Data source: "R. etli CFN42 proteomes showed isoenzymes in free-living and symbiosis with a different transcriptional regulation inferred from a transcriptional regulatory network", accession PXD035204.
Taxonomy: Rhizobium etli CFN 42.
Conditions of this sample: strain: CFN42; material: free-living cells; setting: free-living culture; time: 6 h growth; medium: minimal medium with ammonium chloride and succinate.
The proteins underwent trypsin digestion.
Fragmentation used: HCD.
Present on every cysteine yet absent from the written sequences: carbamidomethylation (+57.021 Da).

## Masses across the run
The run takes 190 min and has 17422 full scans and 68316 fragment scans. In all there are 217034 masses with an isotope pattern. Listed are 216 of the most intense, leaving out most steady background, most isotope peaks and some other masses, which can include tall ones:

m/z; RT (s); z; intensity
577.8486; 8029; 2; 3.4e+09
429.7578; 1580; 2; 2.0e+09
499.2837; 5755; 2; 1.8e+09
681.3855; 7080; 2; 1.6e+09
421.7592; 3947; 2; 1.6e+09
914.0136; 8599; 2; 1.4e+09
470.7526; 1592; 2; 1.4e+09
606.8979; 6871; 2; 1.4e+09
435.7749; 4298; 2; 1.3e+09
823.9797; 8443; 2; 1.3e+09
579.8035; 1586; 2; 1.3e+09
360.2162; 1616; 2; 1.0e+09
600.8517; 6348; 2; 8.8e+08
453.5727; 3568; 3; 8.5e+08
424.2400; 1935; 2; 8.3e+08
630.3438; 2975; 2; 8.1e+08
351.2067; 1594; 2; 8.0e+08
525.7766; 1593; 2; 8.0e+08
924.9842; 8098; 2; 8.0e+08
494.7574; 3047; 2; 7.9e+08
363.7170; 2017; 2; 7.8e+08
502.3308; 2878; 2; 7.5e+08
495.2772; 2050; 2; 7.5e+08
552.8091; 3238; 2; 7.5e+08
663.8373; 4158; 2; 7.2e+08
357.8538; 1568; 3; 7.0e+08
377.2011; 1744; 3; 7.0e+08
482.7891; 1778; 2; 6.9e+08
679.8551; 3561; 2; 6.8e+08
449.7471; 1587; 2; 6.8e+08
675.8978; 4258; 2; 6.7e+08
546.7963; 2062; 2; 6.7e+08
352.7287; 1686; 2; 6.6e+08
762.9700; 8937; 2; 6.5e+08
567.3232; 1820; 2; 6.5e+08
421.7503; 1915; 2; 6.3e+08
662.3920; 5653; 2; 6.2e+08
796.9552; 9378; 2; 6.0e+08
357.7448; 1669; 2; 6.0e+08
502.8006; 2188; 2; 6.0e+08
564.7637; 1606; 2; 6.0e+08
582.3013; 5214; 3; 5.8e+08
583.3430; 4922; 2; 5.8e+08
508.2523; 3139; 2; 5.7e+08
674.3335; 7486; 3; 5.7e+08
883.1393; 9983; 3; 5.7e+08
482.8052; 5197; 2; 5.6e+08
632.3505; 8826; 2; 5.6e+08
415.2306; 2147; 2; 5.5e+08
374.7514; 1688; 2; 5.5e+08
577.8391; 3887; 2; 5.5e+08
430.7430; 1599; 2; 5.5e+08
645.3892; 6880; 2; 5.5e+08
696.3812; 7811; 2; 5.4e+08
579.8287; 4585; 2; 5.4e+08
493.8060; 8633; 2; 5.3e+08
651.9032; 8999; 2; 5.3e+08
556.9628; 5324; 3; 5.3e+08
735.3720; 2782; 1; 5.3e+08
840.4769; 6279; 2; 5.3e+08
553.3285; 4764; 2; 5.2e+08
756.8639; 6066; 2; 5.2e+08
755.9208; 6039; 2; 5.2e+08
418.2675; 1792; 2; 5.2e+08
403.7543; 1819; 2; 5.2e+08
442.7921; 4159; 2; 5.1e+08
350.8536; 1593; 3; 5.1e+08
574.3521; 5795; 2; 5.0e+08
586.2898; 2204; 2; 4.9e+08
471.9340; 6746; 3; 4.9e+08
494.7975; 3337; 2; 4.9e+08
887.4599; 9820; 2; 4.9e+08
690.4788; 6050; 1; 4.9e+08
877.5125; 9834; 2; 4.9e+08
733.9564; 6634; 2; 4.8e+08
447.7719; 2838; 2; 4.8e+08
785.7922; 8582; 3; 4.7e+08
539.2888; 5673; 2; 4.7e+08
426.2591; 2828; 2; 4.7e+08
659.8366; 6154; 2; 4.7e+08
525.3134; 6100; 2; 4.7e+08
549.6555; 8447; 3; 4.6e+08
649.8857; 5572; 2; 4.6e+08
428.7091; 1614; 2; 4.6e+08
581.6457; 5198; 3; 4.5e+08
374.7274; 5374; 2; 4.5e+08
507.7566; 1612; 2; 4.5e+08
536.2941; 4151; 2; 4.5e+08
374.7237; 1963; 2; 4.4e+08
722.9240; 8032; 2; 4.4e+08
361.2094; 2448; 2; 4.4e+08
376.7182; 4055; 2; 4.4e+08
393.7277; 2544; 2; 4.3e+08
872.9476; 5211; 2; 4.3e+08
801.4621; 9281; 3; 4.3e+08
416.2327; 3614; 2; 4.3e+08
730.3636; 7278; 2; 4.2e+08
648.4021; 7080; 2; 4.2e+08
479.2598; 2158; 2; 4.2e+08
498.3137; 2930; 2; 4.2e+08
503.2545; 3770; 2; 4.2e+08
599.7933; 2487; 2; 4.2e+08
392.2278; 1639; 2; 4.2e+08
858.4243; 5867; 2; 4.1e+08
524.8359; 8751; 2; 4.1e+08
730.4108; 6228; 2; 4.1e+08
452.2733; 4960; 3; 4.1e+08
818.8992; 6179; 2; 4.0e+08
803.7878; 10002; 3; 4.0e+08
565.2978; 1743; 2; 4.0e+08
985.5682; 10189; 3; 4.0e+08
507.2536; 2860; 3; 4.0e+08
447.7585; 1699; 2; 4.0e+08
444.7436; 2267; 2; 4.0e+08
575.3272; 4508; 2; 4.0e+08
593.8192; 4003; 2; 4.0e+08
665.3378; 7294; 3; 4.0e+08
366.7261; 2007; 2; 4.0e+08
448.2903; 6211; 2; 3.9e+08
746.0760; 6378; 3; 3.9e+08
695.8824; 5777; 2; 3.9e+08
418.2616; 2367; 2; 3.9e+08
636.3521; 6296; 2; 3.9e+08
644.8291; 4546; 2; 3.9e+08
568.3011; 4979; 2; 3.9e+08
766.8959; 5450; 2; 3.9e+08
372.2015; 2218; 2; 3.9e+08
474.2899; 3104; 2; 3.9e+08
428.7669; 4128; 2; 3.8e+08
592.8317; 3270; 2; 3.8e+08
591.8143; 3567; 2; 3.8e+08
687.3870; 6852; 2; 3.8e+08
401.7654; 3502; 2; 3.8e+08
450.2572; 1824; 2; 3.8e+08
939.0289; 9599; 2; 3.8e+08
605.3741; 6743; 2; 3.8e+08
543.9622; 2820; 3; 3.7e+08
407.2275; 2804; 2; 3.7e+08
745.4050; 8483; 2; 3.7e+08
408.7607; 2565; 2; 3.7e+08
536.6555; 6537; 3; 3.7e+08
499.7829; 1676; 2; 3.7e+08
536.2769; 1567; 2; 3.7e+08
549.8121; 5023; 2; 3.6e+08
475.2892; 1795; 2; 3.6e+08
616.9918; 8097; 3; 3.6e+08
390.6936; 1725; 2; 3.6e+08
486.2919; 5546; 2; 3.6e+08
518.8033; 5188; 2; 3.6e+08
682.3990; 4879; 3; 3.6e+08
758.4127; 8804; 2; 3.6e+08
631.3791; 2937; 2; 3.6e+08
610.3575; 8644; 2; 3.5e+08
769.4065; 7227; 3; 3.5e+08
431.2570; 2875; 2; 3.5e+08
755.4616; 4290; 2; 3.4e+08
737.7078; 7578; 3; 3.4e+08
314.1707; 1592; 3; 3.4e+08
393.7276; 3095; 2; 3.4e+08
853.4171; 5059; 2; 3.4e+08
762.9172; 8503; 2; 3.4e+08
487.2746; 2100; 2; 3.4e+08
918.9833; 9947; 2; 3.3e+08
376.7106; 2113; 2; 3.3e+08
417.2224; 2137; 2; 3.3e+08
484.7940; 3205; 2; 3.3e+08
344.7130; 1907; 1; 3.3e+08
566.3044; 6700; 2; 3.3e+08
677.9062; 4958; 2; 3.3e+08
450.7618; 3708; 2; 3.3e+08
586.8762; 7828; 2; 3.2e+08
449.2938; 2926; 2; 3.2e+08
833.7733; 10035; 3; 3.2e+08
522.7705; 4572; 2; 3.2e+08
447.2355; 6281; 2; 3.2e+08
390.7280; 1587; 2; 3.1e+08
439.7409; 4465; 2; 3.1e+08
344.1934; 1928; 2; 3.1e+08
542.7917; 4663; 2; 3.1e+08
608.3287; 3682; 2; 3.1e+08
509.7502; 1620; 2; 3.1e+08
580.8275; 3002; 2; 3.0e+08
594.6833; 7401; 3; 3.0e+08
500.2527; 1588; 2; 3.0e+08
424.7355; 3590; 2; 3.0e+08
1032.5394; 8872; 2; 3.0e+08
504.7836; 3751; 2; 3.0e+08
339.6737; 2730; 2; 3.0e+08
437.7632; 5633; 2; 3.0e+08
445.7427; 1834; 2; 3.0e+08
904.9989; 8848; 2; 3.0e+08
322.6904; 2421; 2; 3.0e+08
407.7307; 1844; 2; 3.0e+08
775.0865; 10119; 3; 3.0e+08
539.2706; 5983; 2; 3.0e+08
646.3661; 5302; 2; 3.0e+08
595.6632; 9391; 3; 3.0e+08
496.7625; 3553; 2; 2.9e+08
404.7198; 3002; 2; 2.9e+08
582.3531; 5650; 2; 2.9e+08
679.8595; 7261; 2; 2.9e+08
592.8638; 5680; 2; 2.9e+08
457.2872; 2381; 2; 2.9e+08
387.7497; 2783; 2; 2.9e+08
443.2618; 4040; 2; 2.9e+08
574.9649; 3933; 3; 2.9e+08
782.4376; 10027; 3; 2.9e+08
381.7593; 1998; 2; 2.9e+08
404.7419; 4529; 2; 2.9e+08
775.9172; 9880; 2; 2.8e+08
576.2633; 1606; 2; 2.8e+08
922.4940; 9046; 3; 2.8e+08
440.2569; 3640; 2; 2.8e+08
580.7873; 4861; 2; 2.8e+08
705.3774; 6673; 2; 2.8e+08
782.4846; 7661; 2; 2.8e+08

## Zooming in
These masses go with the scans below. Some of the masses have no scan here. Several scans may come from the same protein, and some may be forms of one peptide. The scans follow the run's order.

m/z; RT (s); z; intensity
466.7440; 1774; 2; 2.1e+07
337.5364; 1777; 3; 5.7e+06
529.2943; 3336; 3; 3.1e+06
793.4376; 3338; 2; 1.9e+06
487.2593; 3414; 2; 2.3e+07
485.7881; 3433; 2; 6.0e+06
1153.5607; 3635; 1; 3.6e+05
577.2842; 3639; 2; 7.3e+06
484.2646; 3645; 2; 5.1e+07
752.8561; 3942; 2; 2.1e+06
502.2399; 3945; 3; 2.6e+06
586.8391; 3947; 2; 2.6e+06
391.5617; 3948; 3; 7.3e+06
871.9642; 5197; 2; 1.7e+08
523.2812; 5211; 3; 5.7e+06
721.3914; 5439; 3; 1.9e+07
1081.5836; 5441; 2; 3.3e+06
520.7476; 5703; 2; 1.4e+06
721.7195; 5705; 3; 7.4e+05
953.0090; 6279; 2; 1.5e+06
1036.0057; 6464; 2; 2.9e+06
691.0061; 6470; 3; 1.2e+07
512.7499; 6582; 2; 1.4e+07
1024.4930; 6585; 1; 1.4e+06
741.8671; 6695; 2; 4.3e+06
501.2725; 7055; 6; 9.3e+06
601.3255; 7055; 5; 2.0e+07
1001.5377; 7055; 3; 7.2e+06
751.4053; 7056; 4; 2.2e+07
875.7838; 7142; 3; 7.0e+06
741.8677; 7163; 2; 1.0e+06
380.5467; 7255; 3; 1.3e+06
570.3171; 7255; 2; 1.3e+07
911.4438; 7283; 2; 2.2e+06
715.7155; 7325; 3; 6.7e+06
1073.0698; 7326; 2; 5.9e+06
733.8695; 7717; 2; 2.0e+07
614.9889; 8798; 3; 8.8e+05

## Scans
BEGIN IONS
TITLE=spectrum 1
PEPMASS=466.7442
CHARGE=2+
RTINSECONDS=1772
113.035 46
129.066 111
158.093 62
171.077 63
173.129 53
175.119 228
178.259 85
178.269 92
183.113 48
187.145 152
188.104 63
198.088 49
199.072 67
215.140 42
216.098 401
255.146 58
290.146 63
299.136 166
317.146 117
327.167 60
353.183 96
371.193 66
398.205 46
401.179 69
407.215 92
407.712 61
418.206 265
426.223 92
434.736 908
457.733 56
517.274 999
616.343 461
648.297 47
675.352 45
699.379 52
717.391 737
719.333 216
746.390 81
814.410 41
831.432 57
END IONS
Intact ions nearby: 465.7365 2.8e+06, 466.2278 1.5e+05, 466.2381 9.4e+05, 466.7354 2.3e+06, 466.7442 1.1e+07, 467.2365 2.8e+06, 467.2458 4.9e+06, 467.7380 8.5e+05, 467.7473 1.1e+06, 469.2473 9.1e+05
Peptide candidates:
#1 TNTVVQDR, 99%
Fragment annotation: y4 = 517.274, y6 = 717.391, y5 = 616.343, b2 = 216.098, y3 = 418.206, y1 = 175.119, b3-H2O = 299.136, b3 = 317.146, y7-H2O^2+ = 407.215, y3-NH3 = 401.179, b2-NH3 = 199.072, y2 = 290.146, a2 = 188.104, y1-NH3 = 158.093, y7 = 831.432, y6-H2O = 699.379, b2-H2O = 198.088, b4-H2O = 398.205, y7-NH3 = 814.410

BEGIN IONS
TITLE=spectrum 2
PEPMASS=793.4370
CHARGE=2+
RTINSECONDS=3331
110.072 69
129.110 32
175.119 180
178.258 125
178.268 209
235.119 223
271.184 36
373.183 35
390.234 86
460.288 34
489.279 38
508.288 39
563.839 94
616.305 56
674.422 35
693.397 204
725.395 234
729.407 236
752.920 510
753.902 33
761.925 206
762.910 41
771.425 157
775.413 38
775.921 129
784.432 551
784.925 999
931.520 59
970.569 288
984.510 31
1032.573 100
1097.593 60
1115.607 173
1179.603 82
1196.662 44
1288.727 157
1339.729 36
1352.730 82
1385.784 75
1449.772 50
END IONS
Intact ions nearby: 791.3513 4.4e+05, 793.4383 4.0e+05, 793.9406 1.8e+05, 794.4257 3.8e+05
Peptide candidates:
#1 QTTERPGTIIVNTR, 99%
Fragment annotation: prec-NH3^2+ = 784.925, prec-H2O^2+ = 784.432, y9 = 970.569, y13^2+ = 729.407, y1 = 175.119, y10^2+ = 563.839, b10 = 1097.593, b5 = 616.305, b11 = 1196.662, y4 = 489.279, y12-NH3 = 1339.729, y3-NH3 = 373.183, b9 = 984.510

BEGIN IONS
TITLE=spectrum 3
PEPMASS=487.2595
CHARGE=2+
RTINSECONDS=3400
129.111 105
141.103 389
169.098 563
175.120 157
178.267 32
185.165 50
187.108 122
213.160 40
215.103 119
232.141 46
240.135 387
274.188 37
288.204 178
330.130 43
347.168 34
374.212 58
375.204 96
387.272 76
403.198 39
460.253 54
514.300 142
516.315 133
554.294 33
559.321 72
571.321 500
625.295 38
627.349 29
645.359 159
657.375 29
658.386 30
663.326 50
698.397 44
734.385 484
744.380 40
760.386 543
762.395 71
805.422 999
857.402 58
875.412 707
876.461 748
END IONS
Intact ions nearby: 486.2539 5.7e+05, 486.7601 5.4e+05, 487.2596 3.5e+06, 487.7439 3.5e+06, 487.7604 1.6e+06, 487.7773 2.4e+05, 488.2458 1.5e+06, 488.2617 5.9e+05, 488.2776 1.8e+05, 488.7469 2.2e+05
Peptide candidates:
#1 PAAYGPEIR, 99%
Fragment annotation: y7 = 805.422, y8 = 876.461, b2 = 169.098, y5 = 571.321, y6 = 734.385, a2 = 141.103, b3 = 240.135, y2 = 288.204, y1 = 175.120, y4 = 514.300, a4 = 375.204, b4 = 403.198, y5-NH3 = 554.294

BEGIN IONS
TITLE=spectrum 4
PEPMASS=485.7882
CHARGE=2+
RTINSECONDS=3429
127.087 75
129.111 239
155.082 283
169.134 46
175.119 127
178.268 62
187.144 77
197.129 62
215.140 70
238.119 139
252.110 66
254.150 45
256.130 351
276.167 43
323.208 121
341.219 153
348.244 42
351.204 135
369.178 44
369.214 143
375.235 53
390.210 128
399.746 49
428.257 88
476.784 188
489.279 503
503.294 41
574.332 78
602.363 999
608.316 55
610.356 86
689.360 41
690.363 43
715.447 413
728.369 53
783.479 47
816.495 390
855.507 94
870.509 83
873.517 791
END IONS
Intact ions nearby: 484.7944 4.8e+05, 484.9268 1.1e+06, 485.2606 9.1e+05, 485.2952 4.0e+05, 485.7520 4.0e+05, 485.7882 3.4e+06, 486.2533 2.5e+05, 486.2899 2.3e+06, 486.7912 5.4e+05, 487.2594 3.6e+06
Compared with scan 2, this peptide measures about 615.30 Da lighter. Recurring here: scan 2's y1 and y4. Moved by the same mass: scan 2's b9 to 369.214 (b4 here).
Peptide candidates:
#1 PGTIIVNTR, 99%
Fragment annotation: y5 = 602.363, y8 = 873.517, y4 = 489.279, y6 = 715.447, y7 = 816.495, b3 = 256.130, b2 = 155.082, prec-H2O^2+ = 476.784, a4 = 341.219, b4 = 369.214, b3-H2O = 238.119, b4-H2O = 351.204, y3 = 390.210, y1 = 175.119, y8-H2O = 855.507, y8-H2O^2+ = 428.257, internal-TI-CO = 187.144, a2 = 127.087, internal-TI = 215.140, internal-TI-H2O = 197.129, y7-H2O^2+ = 399.746, y2 = 276.167

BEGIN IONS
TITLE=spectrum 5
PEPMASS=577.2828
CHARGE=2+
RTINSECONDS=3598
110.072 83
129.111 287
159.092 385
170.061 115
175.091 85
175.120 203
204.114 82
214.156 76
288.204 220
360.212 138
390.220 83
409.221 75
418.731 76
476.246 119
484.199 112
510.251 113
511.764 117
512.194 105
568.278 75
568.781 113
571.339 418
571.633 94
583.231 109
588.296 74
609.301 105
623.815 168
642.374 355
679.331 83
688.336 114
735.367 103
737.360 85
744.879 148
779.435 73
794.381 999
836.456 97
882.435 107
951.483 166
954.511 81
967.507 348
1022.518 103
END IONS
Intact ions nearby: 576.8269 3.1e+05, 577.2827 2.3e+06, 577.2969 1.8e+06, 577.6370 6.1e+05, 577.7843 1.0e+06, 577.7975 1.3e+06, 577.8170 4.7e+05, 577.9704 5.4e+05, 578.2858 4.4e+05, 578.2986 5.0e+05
Peptide candidates:
#1 MADGHAPIWR, 99%
Fragment annotation: y4 = 571.339, imm. W = 159.092, y5 = 642.374, y1 = 175.120, y8 = 951.483, y8^2+ = 476.246, y9^2+ = 511.764, a5 = 484.199, b6 = 583.231, b5 = 512.194, y9 = 1022.518, y7 = 836.456, a2 = 175.091, y6^2+ = 390.220, imm. H = 110.072, y7^2+ = 418.731, prec-H2O^2+ = 568.278, y6 = 779.435

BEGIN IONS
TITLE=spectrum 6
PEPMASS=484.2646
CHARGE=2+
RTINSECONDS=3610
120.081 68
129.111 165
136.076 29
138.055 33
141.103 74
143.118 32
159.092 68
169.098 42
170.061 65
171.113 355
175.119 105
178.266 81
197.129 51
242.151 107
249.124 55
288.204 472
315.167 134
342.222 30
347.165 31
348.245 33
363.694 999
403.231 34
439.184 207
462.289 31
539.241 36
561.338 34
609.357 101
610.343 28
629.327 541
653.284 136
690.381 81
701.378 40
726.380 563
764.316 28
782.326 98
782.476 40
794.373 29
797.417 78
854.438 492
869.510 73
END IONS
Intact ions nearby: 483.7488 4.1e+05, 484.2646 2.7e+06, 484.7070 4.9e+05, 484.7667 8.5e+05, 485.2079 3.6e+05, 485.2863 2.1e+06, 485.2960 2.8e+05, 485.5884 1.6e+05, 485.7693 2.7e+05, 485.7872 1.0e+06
Peptide candidates:
#1 IGAPPEDIR, 99%
Fragment annotation: y6^2+ = 363.694, y6 = 726.380, y5 = 629.327, y8 = 854.438, y2 = 288.204, b2 = 171.113, internal-PPED = 439.184, y5^2+ = 315.167, b3 = 242.151, y1 = 175.119, y7 = 797.417, internal-AP-CO = 141.103, internal-AP = 169.098, y3 = 403.231, a2 = 143.118

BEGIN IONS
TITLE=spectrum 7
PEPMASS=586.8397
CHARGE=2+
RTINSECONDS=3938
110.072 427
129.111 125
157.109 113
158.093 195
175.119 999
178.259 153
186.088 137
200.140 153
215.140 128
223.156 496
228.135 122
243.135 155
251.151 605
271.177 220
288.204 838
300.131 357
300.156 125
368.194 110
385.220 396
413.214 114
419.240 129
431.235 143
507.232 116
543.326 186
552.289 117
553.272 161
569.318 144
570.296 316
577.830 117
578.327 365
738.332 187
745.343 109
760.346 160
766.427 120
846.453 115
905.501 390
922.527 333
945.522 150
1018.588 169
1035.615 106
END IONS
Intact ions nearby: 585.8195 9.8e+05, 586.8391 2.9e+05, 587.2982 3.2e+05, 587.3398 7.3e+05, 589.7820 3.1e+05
Peptide candidates:
#1 HLYAIRPFR, 98%
Fragment annotation: y1 = 175.119, b2 = 251.151, a2 = 223.156, imm. H = 110.072, y7-NH3 = 905.501, prec-NH3^2+ = 578.327, y7 = 922.527, y1-NH3 = 158.093, y8-NH3 = 1018.588, y3 = 419.240, prec-H2O^2+ = 577.830, y1-H2O = 157.109, y8 = 1035.615

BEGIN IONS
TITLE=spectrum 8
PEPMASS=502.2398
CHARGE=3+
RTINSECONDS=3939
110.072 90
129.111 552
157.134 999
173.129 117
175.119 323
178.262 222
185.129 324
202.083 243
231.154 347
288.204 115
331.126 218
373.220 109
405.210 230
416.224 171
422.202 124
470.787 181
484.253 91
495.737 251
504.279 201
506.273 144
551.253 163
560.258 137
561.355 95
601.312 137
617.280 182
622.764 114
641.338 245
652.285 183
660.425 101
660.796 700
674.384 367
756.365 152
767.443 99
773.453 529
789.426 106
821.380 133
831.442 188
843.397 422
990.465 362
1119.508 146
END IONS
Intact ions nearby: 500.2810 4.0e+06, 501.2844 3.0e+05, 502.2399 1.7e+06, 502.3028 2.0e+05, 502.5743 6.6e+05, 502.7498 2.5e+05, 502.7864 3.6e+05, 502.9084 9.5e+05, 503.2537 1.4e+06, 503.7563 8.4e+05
Peptide candidates:
#1 ALSNEFSDHVTER, 99%
Fragment annotation: a2 = 157.134, y11^2+ = 660.796, y7 = 843.397, y8 = 990.465, b2 = 185.129, y1 = 175.119, y8^2+ = 495.737, y5 = 641.338, internal-SN = 202.083, y3 = 405.210, internal-SNE = 331.126, y4 = 504.279, y11-NH3^2+ = 652.285, y10^2+ = 617.280, y9-H2O^2+ = 551.253, y6 = 756.365, y9 = 1119.508, y9^2+ = 560.258, y7^2+ = 422.202, imm. H = 110.072

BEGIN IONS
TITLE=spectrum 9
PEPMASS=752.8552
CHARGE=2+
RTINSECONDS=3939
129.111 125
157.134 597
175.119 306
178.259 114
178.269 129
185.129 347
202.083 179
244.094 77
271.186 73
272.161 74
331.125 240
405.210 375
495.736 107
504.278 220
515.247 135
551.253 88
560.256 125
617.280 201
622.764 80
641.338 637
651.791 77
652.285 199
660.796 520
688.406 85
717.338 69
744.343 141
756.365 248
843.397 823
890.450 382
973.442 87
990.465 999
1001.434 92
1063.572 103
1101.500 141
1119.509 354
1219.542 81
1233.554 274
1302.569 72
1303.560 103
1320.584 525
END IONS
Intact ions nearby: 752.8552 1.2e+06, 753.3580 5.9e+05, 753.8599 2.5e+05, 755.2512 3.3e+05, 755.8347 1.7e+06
Same neutral mass as scan 8, in a different charge state and at about the same time. Shared peaks include that scan's y6, y7, y8, y8^2+, y9, y9^2+, y10^2+ and y11^2+.
Peptide candidates:
#1 ALSNEFSDHVTER, 99%
Fragment annotation: y8 = 990.465, y7 = 843.397, y5 = 641.338, a2 = 157.134, y11 = 1320.584, y11^2+ = 660.796, y3 = 405.210, y9 = 1119.509, b2 = 185.129, y1 = 175.119, y10 = 1233.554, y6 = 756.365, internal-SNE = 331.125, y4 = 504.278, y10^2+ = 617.280, y11-NH3^2+ = 652.285, internal-SN = 202.083, prec-NH3^2+ = 744.343, y9-H2O = 1101.500, b5 = 515.247, y9^2+ = 560.256, y8^2+ = 495.736, y11-NH3 = 1303.560, b9 = 1001.434, y9-H2O^2+ = 551.253, y8-NH3 = 973.442, internal-NE = 244.094, y11-H2O^2+ = 651.791, b3 = 272.161, y11-H2O = 1302.569, y12^2+ = 717.338

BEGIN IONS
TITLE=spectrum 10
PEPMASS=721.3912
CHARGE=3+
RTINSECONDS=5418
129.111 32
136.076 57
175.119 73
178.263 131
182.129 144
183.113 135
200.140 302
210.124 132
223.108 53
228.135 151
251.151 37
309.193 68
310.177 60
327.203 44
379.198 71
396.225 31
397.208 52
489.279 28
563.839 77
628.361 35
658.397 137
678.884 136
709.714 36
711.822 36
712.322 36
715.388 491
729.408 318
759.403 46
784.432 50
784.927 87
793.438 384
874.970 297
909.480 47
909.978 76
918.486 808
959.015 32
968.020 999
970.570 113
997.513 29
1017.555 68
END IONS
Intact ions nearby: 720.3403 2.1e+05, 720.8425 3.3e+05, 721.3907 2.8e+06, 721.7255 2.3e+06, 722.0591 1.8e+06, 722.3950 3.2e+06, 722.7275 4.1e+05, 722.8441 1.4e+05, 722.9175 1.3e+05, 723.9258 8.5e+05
Compared with scan 2, this peptide measures about 576.29 Da heavier. Recurring here: scan 2's y1, y4, y9, y10^2+ and y13^2+.
Peptide candidates:
#1 QVVSYQTTERPGTIIVNTR, 99%
Fragment annotation: y17^2+ = 968.020, y16^2+ = 918.486, prec-H2O^3+ = 715.388, y14^2+ = 793.438, y13^2+ = 729.408, a2 = 200.140, y15^2+ = 874.970, b2 = 228.135, y12^2+ = 678.884, b2-H2O = 210.124, y9 = 970.570, y14-NH3^2+ = 784.927, y10^2+ = 563.839, y16-NH3^2+ = 909.978, y1 = 175.119, b3-H2O = 309.193, y18^2+ = 1017.555, b3-NH3 = 310.177, imm. Y = 136.076, b4-NH3 = 397.208, y14-H2O^2+ = 784.432, y16-H2O^2+ = 909.480, b3 = 327.203, y11^2+ = 628.361, y17-H2O^2+ = 959.015, b4-H2O = 396.225, y4 = 489.279

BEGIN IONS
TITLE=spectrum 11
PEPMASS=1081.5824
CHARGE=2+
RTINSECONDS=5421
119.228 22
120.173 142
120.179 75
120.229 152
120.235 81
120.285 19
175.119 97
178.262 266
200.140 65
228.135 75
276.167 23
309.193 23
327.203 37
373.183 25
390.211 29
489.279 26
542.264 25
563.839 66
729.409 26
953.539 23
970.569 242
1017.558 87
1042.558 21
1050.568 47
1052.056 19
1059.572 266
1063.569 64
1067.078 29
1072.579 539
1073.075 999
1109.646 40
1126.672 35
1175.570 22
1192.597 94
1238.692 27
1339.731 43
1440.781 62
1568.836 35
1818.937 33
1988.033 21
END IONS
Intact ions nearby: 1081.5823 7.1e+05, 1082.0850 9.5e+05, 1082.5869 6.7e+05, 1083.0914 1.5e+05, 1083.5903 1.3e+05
The same neutral mass as scan 10, in a different charge state and at about the same time. The peaks in common include that scan's b2, b3, y1, y4, y9, y10^2+, y13^2+ and y18^2+.
Peptide candidates:
#1 QVVSYQTTERPGTIIVNTR, 99%
Fragment annotation: prec-NH3^2+ = 1073.075, prec-H2O^2+ = 1072.579, y9 = 970.569, y1 = 175.119, b10 = 1192.597, y18^2+ = 1017.558, b2 = 228.135, y10^2+ = 563.839, a2 = 200.140, y13-NH3 = 1440.781, y12-NH3 = 1339.731, y10-NH3 = 1109.646, b3 = 327.203, y10 = 1126.672, y14-NH3 = 1568.836, y16-NH3 = 1818.937, y3 = 390.211, y11-NH3 = 1238.692, y4 = 489.279, y13^2+ = 729.409, y3-NH3 = 373.183, y2 = 276.167, b3-H2O = 309.193, y9-NH3 = 953.539, b10-NH3 = 1175.570, b18 = 1988.033

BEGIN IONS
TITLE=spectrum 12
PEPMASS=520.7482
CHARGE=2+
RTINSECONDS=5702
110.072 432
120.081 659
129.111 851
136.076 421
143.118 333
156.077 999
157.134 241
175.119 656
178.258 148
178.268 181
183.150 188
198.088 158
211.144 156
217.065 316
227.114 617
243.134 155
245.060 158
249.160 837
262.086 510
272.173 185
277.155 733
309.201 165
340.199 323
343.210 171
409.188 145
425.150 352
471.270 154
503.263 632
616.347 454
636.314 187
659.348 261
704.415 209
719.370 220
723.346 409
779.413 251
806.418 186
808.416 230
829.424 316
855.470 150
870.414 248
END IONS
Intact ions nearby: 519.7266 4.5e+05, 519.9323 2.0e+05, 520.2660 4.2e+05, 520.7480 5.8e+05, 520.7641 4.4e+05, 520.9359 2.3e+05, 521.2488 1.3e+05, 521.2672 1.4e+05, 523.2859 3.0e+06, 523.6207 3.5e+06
Peptide candidates:
#1 M[Oxidation]NYLYLAH, 99%
Fragment annotation: y1 = 156.077, y4 = 503.263, y2 = 227.114, b2 = 262.086, y5 = 616.347, imm. H = 110.072, imm. Y = 136.076, b3 = 425.150, y3 = 340.199, y6 = 779.413, b2-CH4SO = 198.088, b2-NH3 = 245.060

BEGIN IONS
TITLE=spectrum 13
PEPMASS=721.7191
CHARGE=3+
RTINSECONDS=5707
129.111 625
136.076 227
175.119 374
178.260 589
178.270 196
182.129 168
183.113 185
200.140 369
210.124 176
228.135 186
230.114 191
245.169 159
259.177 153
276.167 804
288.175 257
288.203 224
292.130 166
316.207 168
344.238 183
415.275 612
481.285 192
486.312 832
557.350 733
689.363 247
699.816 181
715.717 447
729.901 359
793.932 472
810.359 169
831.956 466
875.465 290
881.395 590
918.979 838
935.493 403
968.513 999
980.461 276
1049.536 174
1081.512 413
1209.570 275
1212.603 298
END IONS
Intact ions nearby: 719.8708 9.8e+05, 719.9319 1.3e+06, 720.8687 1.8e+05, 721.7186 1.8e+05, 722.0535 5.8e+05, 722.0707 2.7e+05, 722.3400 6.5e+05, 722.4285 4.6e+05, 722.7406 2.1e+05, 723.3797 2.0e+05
Relative to scan 10, the neutral mass is about 0.98 Da heavier. Recurring here: scan 10's b2 and y1. Moved by the same mass, divided by the ion's charge: scan 10's y13^2+ to 729.901, y14^2+ to 793.932, y15^2+ to 875.465, y16^2+ to 918.979, y17^2+ to 968.513.
Peptide candidates:
#1 QVVSYQTTERPGTIIVN[Deamidated]TR, 85%
Fragment annotation: y17^2+ = 968.513, y16^2+ = 918.979, y2 = 276.167, y14^2+ = 793.932, prec-H2O^3+ = 715.717, b17-H2O^2+ = 935.493, y1 = 175.119, a2 = 200.140, y13^2+ = 729.901, y15^2+ = 875.465, imm. Y = 136.076, internal-QT = 230.114, b2 = 228.135, b2-H2O = 210.124, internal-YQ = 292.130

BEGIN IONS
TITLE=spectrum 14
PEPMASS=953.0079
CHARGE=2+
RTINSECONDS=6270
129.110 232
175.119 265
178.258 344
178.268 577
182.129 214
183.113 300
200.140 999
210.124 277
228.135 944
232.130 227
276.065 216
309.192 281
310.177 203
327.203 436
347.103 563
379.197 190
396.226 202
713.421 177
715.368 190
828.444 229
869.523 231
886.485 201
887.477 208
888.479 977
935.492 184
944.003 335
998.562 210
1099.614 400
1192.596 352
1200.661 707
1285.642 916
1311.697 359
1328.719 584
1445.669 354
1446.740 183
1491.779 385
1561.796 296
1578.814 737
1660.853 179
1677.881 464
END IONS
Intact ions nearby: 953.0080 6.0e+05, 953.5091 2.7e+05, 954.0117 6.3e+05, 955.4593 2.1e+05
Against scan 11, the neutral mass is about 257.15 Da lighter. The peaks in common include scan 11's b2, b3 and b10. Moved by the same mass: that scan's y4 to 232.130 (y2 here), y9 to 713.421 (y7 here), y10 to 869.523 (y8 here).
Peptide candidates:
#1 QVVSYQTTERPGTIIVN, 99%
Fragment annotation: a2 = 200.140, b2 = 228.135, y14 = 1578.814, y11 = 1200.661, y12 = 1328.719, y15 = 1677.881, b3 = 327.203, y10 = 1099.614, y13 = 1491.779, y12-NH3 = 1311.697, b10 = 1192.596, prec-H2O^2+ = 944.003, y14-NH3 = 1561.796, b3-H2O = 309.192, b2-H2O = 210.124, y8 = 869.523, b15-H2O^2+ = 828.444, y2 = 232.130, y9 = 998.562, b3-NH3 = 310.177, b4-H2O = 396.226, y15-NH3 = 1660.853, y7 = 713.421

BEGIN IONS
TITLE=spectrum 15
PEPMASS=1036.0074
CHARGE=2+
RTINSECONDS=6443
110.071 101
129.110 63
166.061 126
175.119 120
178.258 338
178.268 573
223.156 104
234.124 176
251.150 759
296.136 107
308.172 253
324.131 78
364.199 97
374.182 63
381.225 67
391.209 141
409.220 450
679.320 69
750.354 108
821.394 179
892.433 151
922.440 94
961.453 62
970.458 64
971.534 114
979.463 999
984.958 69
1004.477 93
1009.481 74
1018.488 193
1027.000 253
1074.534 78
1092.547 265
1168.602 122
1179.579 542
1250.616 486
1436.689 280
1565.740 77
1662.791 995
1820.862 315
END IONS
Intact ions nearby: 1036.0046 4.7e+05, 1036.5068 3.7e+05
Peptide candidates:
#1 LHGTPEWASIGTAASSGCIR, 99%
Fragment annotation: b9 = 979.463, y16 = 1662.791, b2 = 251.150, y12 = 1179.579, b12 = 1250.616, b4 = 409.220, y18 = 1820.862, y14 = 1436.689, b10 = 1092.547, b3 = 308.172, prec-H2O^2+ = 1027.000, b7 = 821.394, b8 = 892.433, b4-H2O = 391.209, y1 = 175.119, y7 = 750.354, internal-HGT = 296.136, a2 = 223.156, imm. H = 110.071, y9 = 922.440, b10-H2O = 1074.534, y15 = 1565.740, y6 = 679.320, a4 = 381.225, y19-H2O^2+ = 970.458, b9-H2O = 961.453

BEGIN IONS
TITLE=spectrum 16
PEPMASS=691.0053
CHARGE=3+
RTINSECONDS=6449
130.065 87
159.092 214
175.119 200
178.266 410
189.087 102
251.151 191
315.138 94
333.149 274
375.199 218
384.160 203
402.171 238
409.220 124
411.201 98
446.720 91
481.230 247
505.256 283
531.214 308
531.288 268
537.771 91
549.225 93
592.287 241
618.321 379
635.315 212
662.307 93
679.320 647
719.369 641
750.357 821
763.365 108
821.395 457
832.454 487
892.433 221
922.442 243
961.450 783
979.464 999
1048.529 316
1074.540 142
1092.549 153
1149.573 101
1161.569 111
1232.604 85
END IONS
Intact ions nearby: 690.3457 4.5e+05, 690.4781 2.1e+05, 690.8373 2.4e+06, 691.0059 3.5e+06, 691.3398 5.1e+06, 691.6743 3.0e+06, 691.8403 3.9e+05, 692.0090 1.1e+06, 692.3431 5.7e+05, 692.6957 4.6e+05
The same neutral mass as scan 15, at another charge and at about the same time. The peaks in common include scan 15's b7, b8, b9, b10, y1, y6, y7 and y9.
Peptide candidates:
#1 LHGTPEWASIGTAASSGCIR, 99%
Fragment annotation: b9 = 979.464, y7 = 750.357, b9-H2O = 961.450, y6 = 679.320, b7 = 821.395, y4 = 505.256, b9-H2O^2+ = 481.230, y9 = 922.442, y5 = 592.287, b8 = 892.433, imm. W = 159.092, b6 = 635.315, y1 = 175.119, b2 = 251.151, b10 = 1092.549, b10-H2O = 1074.540, b4 = 409.220, y12-H2O = 1161.569, b11 = 1149.573, b7^2+ = 411.201, b8^2+ = 446.720, b10-H2O^2+ = 537.771, b12-H2O = 1232.604

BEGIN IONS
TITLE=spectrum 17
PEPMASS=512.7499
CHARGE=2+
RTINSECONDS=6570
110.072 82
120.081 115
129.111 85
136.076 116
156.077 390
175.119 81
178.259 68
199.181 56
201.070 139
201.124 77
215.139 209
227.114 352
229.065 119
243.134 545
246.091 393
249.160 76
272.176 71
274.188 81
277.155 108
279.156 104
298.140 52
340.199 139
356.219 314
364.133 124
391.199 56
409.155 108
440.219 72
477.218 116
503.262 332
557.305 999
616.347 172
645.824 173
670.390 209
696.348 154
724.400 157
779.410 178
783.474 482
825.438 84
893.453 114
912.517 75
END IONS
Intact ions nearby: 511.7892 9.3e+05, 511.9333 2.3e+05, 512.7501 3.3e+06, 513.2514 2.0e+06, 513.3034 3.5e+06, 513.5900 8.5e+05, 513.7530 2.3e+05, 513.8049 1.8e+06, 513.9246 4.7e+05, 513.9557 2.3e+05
Relative to scan 12, the neutral mass is about 16.00 Da lighter. Recurring here: that scan's y1, y2, y3, y4, y5 and y6. Moved by the same mass: that scan's b2 to 246.091, b3 to 409.155.
Peptide candidates:
#1 MNYLYLAH, 99%
Fragment annotation: b2 = 246.091, y1 = 156.077, y2 = 227.114, y4 = 503.262, y6 = 779.410, y5 = 616.347, y3 = 340.199, b2-NH3 = 229.065, imm. Y = 136.076, y7 = 893.453, b3 = 409.155, imm. H = 110.072, internal-YLY = 440.219, internal-NYL = 391.199

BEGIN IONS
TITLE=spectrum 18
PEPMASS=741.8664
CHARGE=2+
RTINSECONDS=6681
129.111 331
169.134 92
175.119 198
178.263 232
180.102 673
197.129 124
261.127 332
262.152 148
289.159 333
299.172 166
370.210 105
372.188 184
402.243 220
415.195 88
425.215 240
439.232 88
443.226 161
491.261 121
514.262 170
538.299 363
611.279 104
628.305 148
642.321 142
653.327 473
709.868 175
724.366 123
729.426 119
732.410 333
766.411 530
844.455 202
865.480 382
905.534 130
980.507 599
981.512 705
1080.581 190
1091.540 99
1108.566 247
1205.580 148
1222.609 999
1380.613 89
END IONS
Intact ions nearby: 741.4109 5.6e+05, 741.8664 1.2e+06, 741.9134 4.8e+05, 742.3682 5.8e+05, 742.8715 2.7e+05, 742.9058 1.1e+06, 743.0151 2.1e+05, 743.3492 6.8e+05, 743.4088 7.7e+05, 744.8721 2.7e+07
Peptide candidates:
#1 LM[Oxidation]NQDVIDLYSR, 99%
Fragment annotation: y10 = 1222.609, y8 isotope = 981.512, y8 = 980.507, y6 = 766.411, y5 = 653.327, y7 = 865.480, y4 = 538.299, b2 = 261.127, y9 = 1108.566, y3 = 425.215, y1 = 175.119, prec-CH4SO^2+ = 709.868, y2 = 262.152, y10-NH3 = 1205.580, b2-CH4SO = 197.129, y9-NH3 = 1091.540, b4-CH4SO = 439.232

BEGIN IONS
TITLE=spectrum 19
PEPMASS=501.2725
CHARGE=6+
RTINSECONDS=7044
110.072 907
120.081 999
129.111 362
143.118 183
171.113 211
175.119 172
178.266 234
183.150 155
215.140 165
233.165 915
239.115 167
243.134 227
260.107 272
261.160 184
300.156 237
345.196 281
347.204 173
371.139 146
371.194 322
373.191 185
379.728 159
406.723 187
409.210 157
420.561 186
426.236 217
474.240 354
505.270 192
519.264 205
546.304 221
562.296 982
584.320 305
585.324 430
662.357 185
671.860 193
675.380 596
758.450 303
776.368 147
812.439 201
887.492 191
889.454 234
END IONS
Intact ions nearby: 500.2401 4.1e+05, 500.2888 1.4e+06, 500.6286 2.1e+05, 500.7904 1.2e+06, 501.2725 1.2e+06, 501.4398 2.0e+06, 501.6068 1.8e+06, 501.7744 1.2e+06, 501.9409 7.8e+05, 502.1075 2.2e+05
Peptide candidates:
#1 FLPPITHPDAAHLHLTGTGLTHLGSAATR, 90%
Fragment annotation: imm. F = 120.081, y6 = 562.296, a2 = 233.165, imm. H = 110.072, y7 = 675.380, internal-PPITH = 546.304, internal-GL = 171.113, y8 = 812.439, y14^2+ = 671.860, y5 = 505.270, y8^2+ = 406.723, y20^3+ = 662.357, b2 = 261.160, internal-GL-CO = 143.118, y3 = 347.204, y1 = 175.119, internal-TH = 239.115, internal-IT = 215.140

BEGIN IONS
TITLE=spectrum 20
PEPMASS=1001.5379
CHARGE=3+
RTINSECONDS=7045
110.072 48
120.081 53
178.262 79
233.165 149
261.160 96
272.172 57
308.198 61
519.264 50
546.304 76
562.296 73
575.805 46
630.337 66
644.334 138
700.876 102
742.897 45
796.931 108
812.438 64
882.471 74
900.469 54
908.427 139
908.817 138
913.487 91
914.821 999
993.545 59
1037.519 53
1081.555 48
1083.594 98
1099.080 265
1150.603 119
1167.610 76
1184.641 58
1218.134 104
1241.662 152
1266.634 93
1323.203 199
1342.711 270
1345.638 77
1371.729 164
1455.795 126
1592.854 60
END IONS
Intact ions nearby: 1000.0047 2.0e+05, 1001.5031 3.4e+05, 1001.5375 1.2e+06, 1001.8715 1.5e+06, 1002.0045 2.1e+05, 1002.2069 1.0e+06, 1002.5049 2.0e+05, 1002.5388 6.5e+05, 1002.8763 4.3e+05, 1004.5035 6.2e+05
Same neutral mass as scan 19, in a different charge state and at about the same time. The peaks in common include that scan's b2, y6 and y8.
Peptide candidates:
#1 FLPPITHPDAAHLHLTGTGLTHLGSAATR, 99%
Fragment annotation: y27^3+ = 914.821, y14 = 1342.711, y22^2+ = 1099.080, y26^2+ = 1323.203, y27^2+ = 1371.729, y13 = 1241.662, a2 = 233.165, y15 = 1455.795, y16^2+ = 796.931, y24^2+ = 1218.134, y11 = 1083.594, b2 = 261.160, y9 = 913.487, internal-PPITH = 546.304, y23^2+ = 1167.610, y26^3+ = 882.471, y6 = 562.296, y8 = 812.438, internal-LPP = 308.198, y16 = 1592.854, y12 = 1184.641, imm. F = 120.081, imm. H = 110.072

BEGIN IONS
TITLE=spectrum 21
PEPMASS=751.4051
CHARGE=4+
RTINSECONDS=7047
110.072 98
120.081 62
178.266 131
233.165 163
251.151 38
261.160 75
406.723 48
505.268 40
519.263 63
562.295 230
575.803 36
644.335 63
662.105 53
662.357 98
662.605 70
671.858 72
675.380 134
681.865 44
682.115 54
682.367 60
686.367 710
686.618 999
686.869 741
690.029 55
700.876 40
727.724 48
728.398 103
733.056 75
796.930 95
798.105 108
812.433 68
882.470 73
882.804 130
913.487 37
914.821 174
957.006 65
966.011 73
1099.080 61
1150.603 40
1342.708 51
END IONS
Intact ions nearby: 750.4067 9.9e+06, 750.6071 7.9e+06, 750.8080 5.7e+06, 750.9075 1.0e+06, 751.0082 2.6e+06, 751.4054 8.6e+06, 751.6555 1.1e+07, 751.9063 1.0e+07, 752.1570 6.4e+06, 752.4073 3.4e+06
The same neutral mass as scan 19, in a different charge state and at about the same time. Shared peaks include that scan's b2, y6, y7, y8, y8^2+, y14^2+ and y20^3+.
Peptide candidates:
#1 FLPPITHPDAAHLHLTGTGLTHLGSAATR, 90%
Fragment annotation: y27^4+ isotope = 686.618, y27^4+ 2nd isotope = 686.869, y27^4+ = 686.367, y6 = 562.295, y27^3+ = 914.821, a2 = 233.165, y7 = 675.380, y26^3+ isotope = 882.804, y15^2+ = 728.398, y20^3+ = 662.357, imm. H = 110.072, y16^2+ = 796.930, y22^3+ = 733.056, b2 = 261.160, y26^3+ = 882.470, y14^2+ = 671.858, y8 = 812.433, imm. F = 120.081, y22^2+ = 1099.080, y26^4+ = 662.105, y14 = 1342.708, y8^2+ = 406.723, y9 = 913.487

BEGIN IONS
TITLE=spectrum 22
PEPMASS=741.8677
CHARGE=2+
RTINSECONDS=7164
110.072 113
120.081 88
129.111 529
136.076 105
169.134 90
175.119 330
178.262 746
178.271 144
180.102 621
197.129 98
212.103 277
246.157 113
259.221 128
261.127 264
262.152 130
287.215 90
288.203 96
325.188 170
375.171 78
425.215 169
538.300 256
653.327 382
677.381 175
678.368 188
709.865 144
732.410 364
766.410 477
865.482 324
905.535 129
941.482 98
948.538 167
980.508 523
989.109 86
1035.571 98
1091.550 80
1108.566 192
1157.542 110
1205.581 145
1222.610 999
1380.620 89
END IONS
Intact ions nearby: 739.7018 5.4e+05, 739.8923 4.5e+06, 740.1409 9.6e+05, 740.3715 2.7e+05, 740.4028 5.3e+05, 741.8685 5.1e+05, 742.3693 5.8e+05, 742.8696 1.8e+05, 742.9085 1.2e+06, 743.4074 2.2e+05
Same precursor as scan 18, but 8 min later. The peaks in common include scan 18's y3, y4, y5, y6, y7, y8, y9 and y10.
Peptide candidates:
#1 LM[Oxidation]NQDVIDLYSR, 99%
Fragment annotation: y10 = 1222.610, y8 = 980.508, y6 = 766.410, y5 = 653.327, y1 = 175.119, y7 = 865.482, b2 = 261.127, y4 = 538.300, y9 = 1108.566, y3 = 425.215, y10-NH3 = 1205.581, prec-CH4SO^2+ = 709.865, y2 = 262.152, imm. Y = 136.076, b2-CH4SO = 197.129, y9-NH3 = 1091.550, b3 = 375.171

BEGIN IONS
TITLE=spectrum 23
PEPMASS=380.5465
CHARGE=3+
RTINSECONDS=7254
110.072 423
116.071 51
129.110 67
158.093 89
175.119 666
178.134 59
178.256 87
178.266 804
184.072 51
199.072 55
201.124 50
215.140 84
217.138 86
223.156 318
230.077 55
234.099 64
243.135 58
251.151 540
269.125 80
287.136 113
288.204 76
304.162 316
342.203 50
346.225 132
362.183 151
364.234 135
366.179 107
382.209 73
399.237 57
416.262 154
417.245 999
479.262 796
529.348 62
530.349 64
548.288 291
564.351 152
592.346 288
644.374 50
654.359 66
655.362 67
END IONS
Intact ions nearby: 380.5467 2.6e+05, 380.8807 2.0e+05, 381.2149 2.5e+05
Peptide candidates:
#1 HLIDLMLER, 99%
Fragment annotation: y3 = 417.245, b4 = 479.262, y1 = 175.119, b2 = 251.151, imm. H = 110.072, a2 = 223.156, y2 = 304.162, y4 = 548.288, b5 = 592.346, a5 = 564.351, b3 = 364.234, b3-H2O = 346.225, y2-NH3 = 287.136, y1-NH3 = 158.093, internal-LE-CO = 215.140, internal-LE = 243.135, y3-H2O = 399.237, internal-LID = 342.203

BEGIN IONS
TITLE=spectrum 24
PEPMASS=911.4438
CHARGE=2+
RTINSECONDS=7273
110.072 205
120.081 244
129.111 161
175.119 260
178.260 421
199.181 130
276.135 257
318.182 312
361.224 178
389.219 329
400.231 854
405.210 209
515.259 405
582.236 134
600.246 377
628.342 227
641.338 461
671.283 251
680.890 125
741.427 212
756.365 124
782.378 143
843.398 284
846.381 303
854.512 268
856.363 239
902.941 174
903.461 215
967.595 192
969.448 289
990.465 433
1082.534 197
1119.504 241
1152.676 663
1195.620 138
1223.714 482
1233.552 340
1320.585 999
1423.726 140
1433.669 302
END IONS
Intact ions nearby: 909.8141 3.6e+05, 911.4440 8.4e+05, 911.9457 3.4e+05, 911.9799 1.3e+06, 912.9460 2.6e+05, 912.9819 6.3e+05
Compared with scan 8, the neutral mass is about 317.18 Da heavier. Shared peaks include scan 8's y1, y3, y5, y6, y7, y8 and y9.
Peptide candidates:
#1 IGFALSNEFSDHVTER, 99%
Fragment annotation: y11 = 1320.585, y5 = 641.338, y8 = 990.465, y10 = 1233.552, b4 = 389.219, b3 = 318.182, y15-NH3^2+ = 846.381, y12 = 1433.669, y7 = 843.398, y1 = 175.119, internal-GFA = 276.135, imm. F = 120.081, y9 = 1119.504, y3 = 405.210, imm. H = 110.072, a4 = 361.224, y6 = 756.365

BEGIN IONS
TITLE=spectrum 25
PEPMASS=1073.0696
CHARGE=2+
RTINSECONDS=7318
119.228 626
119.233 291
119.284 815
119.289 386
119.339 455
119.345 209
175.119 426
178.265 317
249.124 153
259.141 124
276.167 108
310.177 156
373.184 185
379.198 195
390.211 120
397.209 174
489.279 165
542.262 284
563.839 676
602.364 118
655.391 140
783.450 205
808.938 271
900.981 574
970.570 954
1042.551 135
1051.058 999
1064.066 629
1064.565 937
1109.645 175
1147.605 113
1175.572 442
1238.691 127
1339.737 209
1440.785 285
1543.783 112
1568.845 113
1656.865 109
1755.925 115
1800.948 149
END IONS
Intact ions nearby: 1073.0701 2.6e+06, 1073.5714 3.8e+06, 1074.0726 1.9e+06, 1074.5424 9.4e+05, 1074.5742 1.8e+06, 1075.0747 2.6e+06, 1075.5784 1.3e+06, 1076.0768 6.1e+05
Against scan 11, the neutral mass is about 17.03 Da lighter. Shared peaks include scan 11's y1, y2, y3, y4, y9 and y10^2+. Moved by the same mass: that scan's b3 to 310.177, b10 to 1175.572.
Peptide candidates:
#1 [Gln->pyro-Glu]-QVVSYQTTERPGTIIVNTR, 99%
Fragment annotation: y9 = 970.570, prec-NH3^2+ = 1064.565, y10^2+ = 563.839, prec-H2O^2+ = 1064.066, b10 = 1175.572, y1 = 175.119, y13-NH3 = 1440.785, b5-H2O = 542.262, y12-NH3 = 1339.737, b4-H2O = 379.198, y3-NH3 = 373.184, y10-NH3 = 1109.645, b4 = 397.209, y4 = 489.279, b3 = 310.177, y11-NH3 = 1238.691, y2-NH3 = 259.141, y3 = 390.211, y5 = 602.364, b16 = 1755.925, y14-NH3 = 1568.845, b14 = 1543.783, b15 = 1656.865, y2 = 276.167

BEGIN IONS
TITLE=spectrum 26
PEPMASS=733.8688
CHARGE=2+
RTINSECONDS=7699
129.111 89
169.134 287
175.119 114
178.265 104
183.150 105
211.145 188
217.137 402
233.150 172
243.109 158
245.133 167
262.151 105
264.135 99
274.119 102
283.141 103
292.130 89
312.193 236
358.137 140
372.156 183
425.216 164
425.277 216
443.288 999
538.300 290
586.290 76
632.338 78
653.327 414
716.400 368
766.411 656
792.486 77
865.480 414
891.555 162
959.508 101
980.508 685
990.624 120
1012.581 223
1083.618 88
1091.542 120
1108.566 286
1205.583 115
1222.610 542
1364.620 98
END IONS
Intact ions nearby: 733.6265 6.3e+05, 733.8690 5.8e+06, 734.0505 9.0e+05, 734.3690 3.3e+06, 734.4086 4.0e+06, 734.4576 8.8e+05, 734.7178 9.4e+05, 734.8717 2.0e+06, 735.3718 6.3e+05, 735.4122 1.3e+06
Against scan 18, the neutral mass is about 16.00 Da lighter. The peaks in common include that scan's y3, y4, y5, y6, y7, y8, y9 and y10. Shifted by that mass: scan 18's b2 to 245.133.
Peptide candidates:
#1 LMNQDVIDLYSR, 99%
Fragment annotation: y8 = 980.508, y6 = 766.411, y10 = 1222.610, y5 = 653.327, y7 = 865.480, a2 = 217.137, y4 = 538.300, y9 = 1108.566, b2 = 245.133, y3 = 425.216, internal-NQ = 243.109, internal-NQD = 358.137, y9-NH3 = 1091.542, b10 = 1205.583, y1 = 175.119, y2 = 262.151

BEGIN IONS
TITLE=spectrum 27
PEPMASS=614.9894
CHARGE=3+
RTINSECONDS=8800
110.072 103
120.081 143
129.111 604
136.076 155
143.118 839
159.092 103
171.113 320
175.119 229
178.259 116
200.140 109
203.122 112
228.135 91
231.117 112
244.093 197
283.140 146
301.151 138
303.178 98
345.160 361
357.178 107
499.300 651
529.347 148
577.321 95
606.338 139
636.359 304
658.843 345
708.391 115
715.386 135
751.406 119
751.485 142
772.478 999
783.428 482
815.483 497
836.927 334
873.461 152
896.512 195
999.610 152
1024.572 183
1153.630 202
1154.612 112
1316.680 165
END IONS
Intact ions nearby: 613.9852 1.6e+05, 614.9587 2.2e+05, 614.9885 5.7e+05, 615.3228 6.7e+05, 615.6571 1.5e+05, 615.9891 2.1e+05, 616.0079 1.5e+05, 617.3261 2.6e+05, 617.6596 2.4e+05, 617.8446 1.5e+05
Peptide candidates:
#1 AVGDALYEQIFHPVAGR, 99%
Fragment annotation: a2 = 143.118, y5 = 499.300, y7 = 783.428, y11^2+ = 658.843, y15^2+ = 836.927, b2 = 171.113, y6 = 636.359, y1 = 175.119, internal-GDA = 244.093, y8 = 896.512, y9 = 1024.572, y11 = 1316.680, imm. Y = 136.076, imm. F = 120.081, y12^2+ = 715.386, a3 = 200.140, internal-GDAL = 357.178, imm. H = 110.072, y3 = 303.178, b3 = 228.135

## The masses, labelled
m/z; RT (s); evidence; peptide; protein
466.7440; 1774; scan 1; TNTVVQDR; Methyltransferase protein (Q2K6T6)
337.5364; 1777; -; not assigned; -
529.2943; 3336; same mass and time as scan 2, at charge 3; QTTERPGTIIVNTR; Hypothetical conserved protein (Q2KE50)
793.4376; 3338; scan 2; QTTERPGTIIVNTR; Hypothetical conserved protein (Q2KE50)
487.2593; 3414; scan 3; PAAYGPEIR; gguC
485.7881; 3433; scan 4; PGTIIVNTR; Hypothetical conserved protein (Q2KE50)
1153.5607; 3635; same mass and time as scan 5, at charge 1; MADGHAPIWR; Methyltransferase protein (Q2K6T6)
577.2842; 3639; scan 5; MADGHAPIWR; Methyltransferase protein (Q2K6T6)
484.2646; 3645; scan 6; IGAPPEDIR; gguC
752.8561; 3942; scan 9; ALSNEFSDHVTER; gguC
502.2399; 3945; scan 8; ALSNEFSDHVTER; gguC
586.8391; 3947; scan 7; HLYAIRPFR; Methyltransferase protein (Q2K6T6)
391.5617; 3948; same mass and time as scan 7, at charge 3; HLYAIRPFR; Methyltransferase protein (Q2K6T6)
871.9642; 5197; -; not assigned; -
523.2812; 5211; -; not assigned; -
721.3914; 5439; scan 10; QVVSYQTTERPGTIIVNTR; Hypothetical conserved protein (Q2KE50)
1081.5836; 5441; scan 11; QVVSYQTTERPGTIIVNTR; Hypothetical conserved protein (Q2KE50)
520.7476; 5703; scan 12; M[Oxidation]NYLYLAH; gguC
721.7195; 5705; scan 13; QVVSYQTTERPGTIIVN[Deamidated]TR; Hypothetical conserved protein (Q2KE50)
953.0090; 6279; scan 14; QVVSYQTTERPGTIIVN; Hypothetical conserved protein (Q2KE50)
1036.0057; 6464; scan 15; LHGTPEWASIGTAASSGCIR; Hypothetical conserved protein (Q2KE50)
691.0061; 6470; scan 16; LHGTPEWASIGTAASSGCIR; Hypothetical conserved protein (Q2KE50)
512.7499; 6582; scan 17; MNYLYLAH; gguC
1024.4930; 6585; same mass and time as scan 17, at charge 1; MNYLYLAH; gguC
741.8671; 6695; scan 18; LM[Oxidation]NQDVIDLYSR; Hypothetical conserved protein (Q2KE50)
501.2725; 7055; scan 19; FLPPITHPDAAHLHLTGTGLTHLGSAATR; gguC
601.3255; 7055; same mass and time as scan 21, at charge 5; FLPPITHPDAAHLHLTGTGLTHLGSAATR; gguC
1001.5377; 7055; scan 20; FLPPITHPDAAHLHLTGTGLTHLGSAATR; gguC
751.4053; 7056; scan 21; FLPPITHPDAAHLHLTGTGLTHLGSAATR; gguC
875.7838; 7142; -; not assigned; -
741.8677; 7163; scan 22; LM[Oxidation]NQDVIDLYSR; Hypothetical conserved protein (Q2KE50)
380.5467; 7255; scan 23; HLIDLMLER; Methyltransferase protein (Q2K6T6)
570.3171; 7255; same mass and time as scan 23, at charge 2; HLIDLMLER; Methyltransferase protein (Q2K6T6)
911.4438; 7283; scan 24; IGFALSNEFSDHVTER; gguC
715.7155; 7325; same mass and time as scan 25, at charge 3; [Gln->pyro-Glu]-QVVSYQTTERPGTIIVNTR; Hypothetical conserved protein (Q2KE50)
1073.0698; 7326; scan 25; [Gln->pyro-Glu]-QVVSYQTTERPGTIIVNTR; Hypothetical conserved protein (Q2KE50)
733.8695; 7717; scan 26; LMNQDVIDLYSR; Hypothetical conserved protein (Q2KE50)
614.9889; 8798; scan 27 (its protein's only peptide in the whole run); AVGDALYEQIFHPVAGR; Hypothetical conserved protein (Q2KB33) (rests on one peptide)

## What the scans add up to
- Scans 1, 5, 7 and 23: 4 peptides of Methyltransferase protein (RHE_CH02679, Q2K6T6). These scans cover residues 22-40, 60-68 and 163-170 of its 227 residues.
- Scans 2, 4, 10, 11, 13, 14, 15, 16, 18, 22, 25 and 26: 6 peptides of Hypothetical conserved protein (RHE_CH00053, Q2KE50). These scans cover residues 74-92 and 182-213 of its 227 residues.
- Scans 3, 6, 8, 9, 12, 17, 19, 20, 21 and 24: 6 peptides of GguC protein (gguC, Q2K5F8). These scans cover residues 96-124, 212-235 and 240-257 of its 356 residues.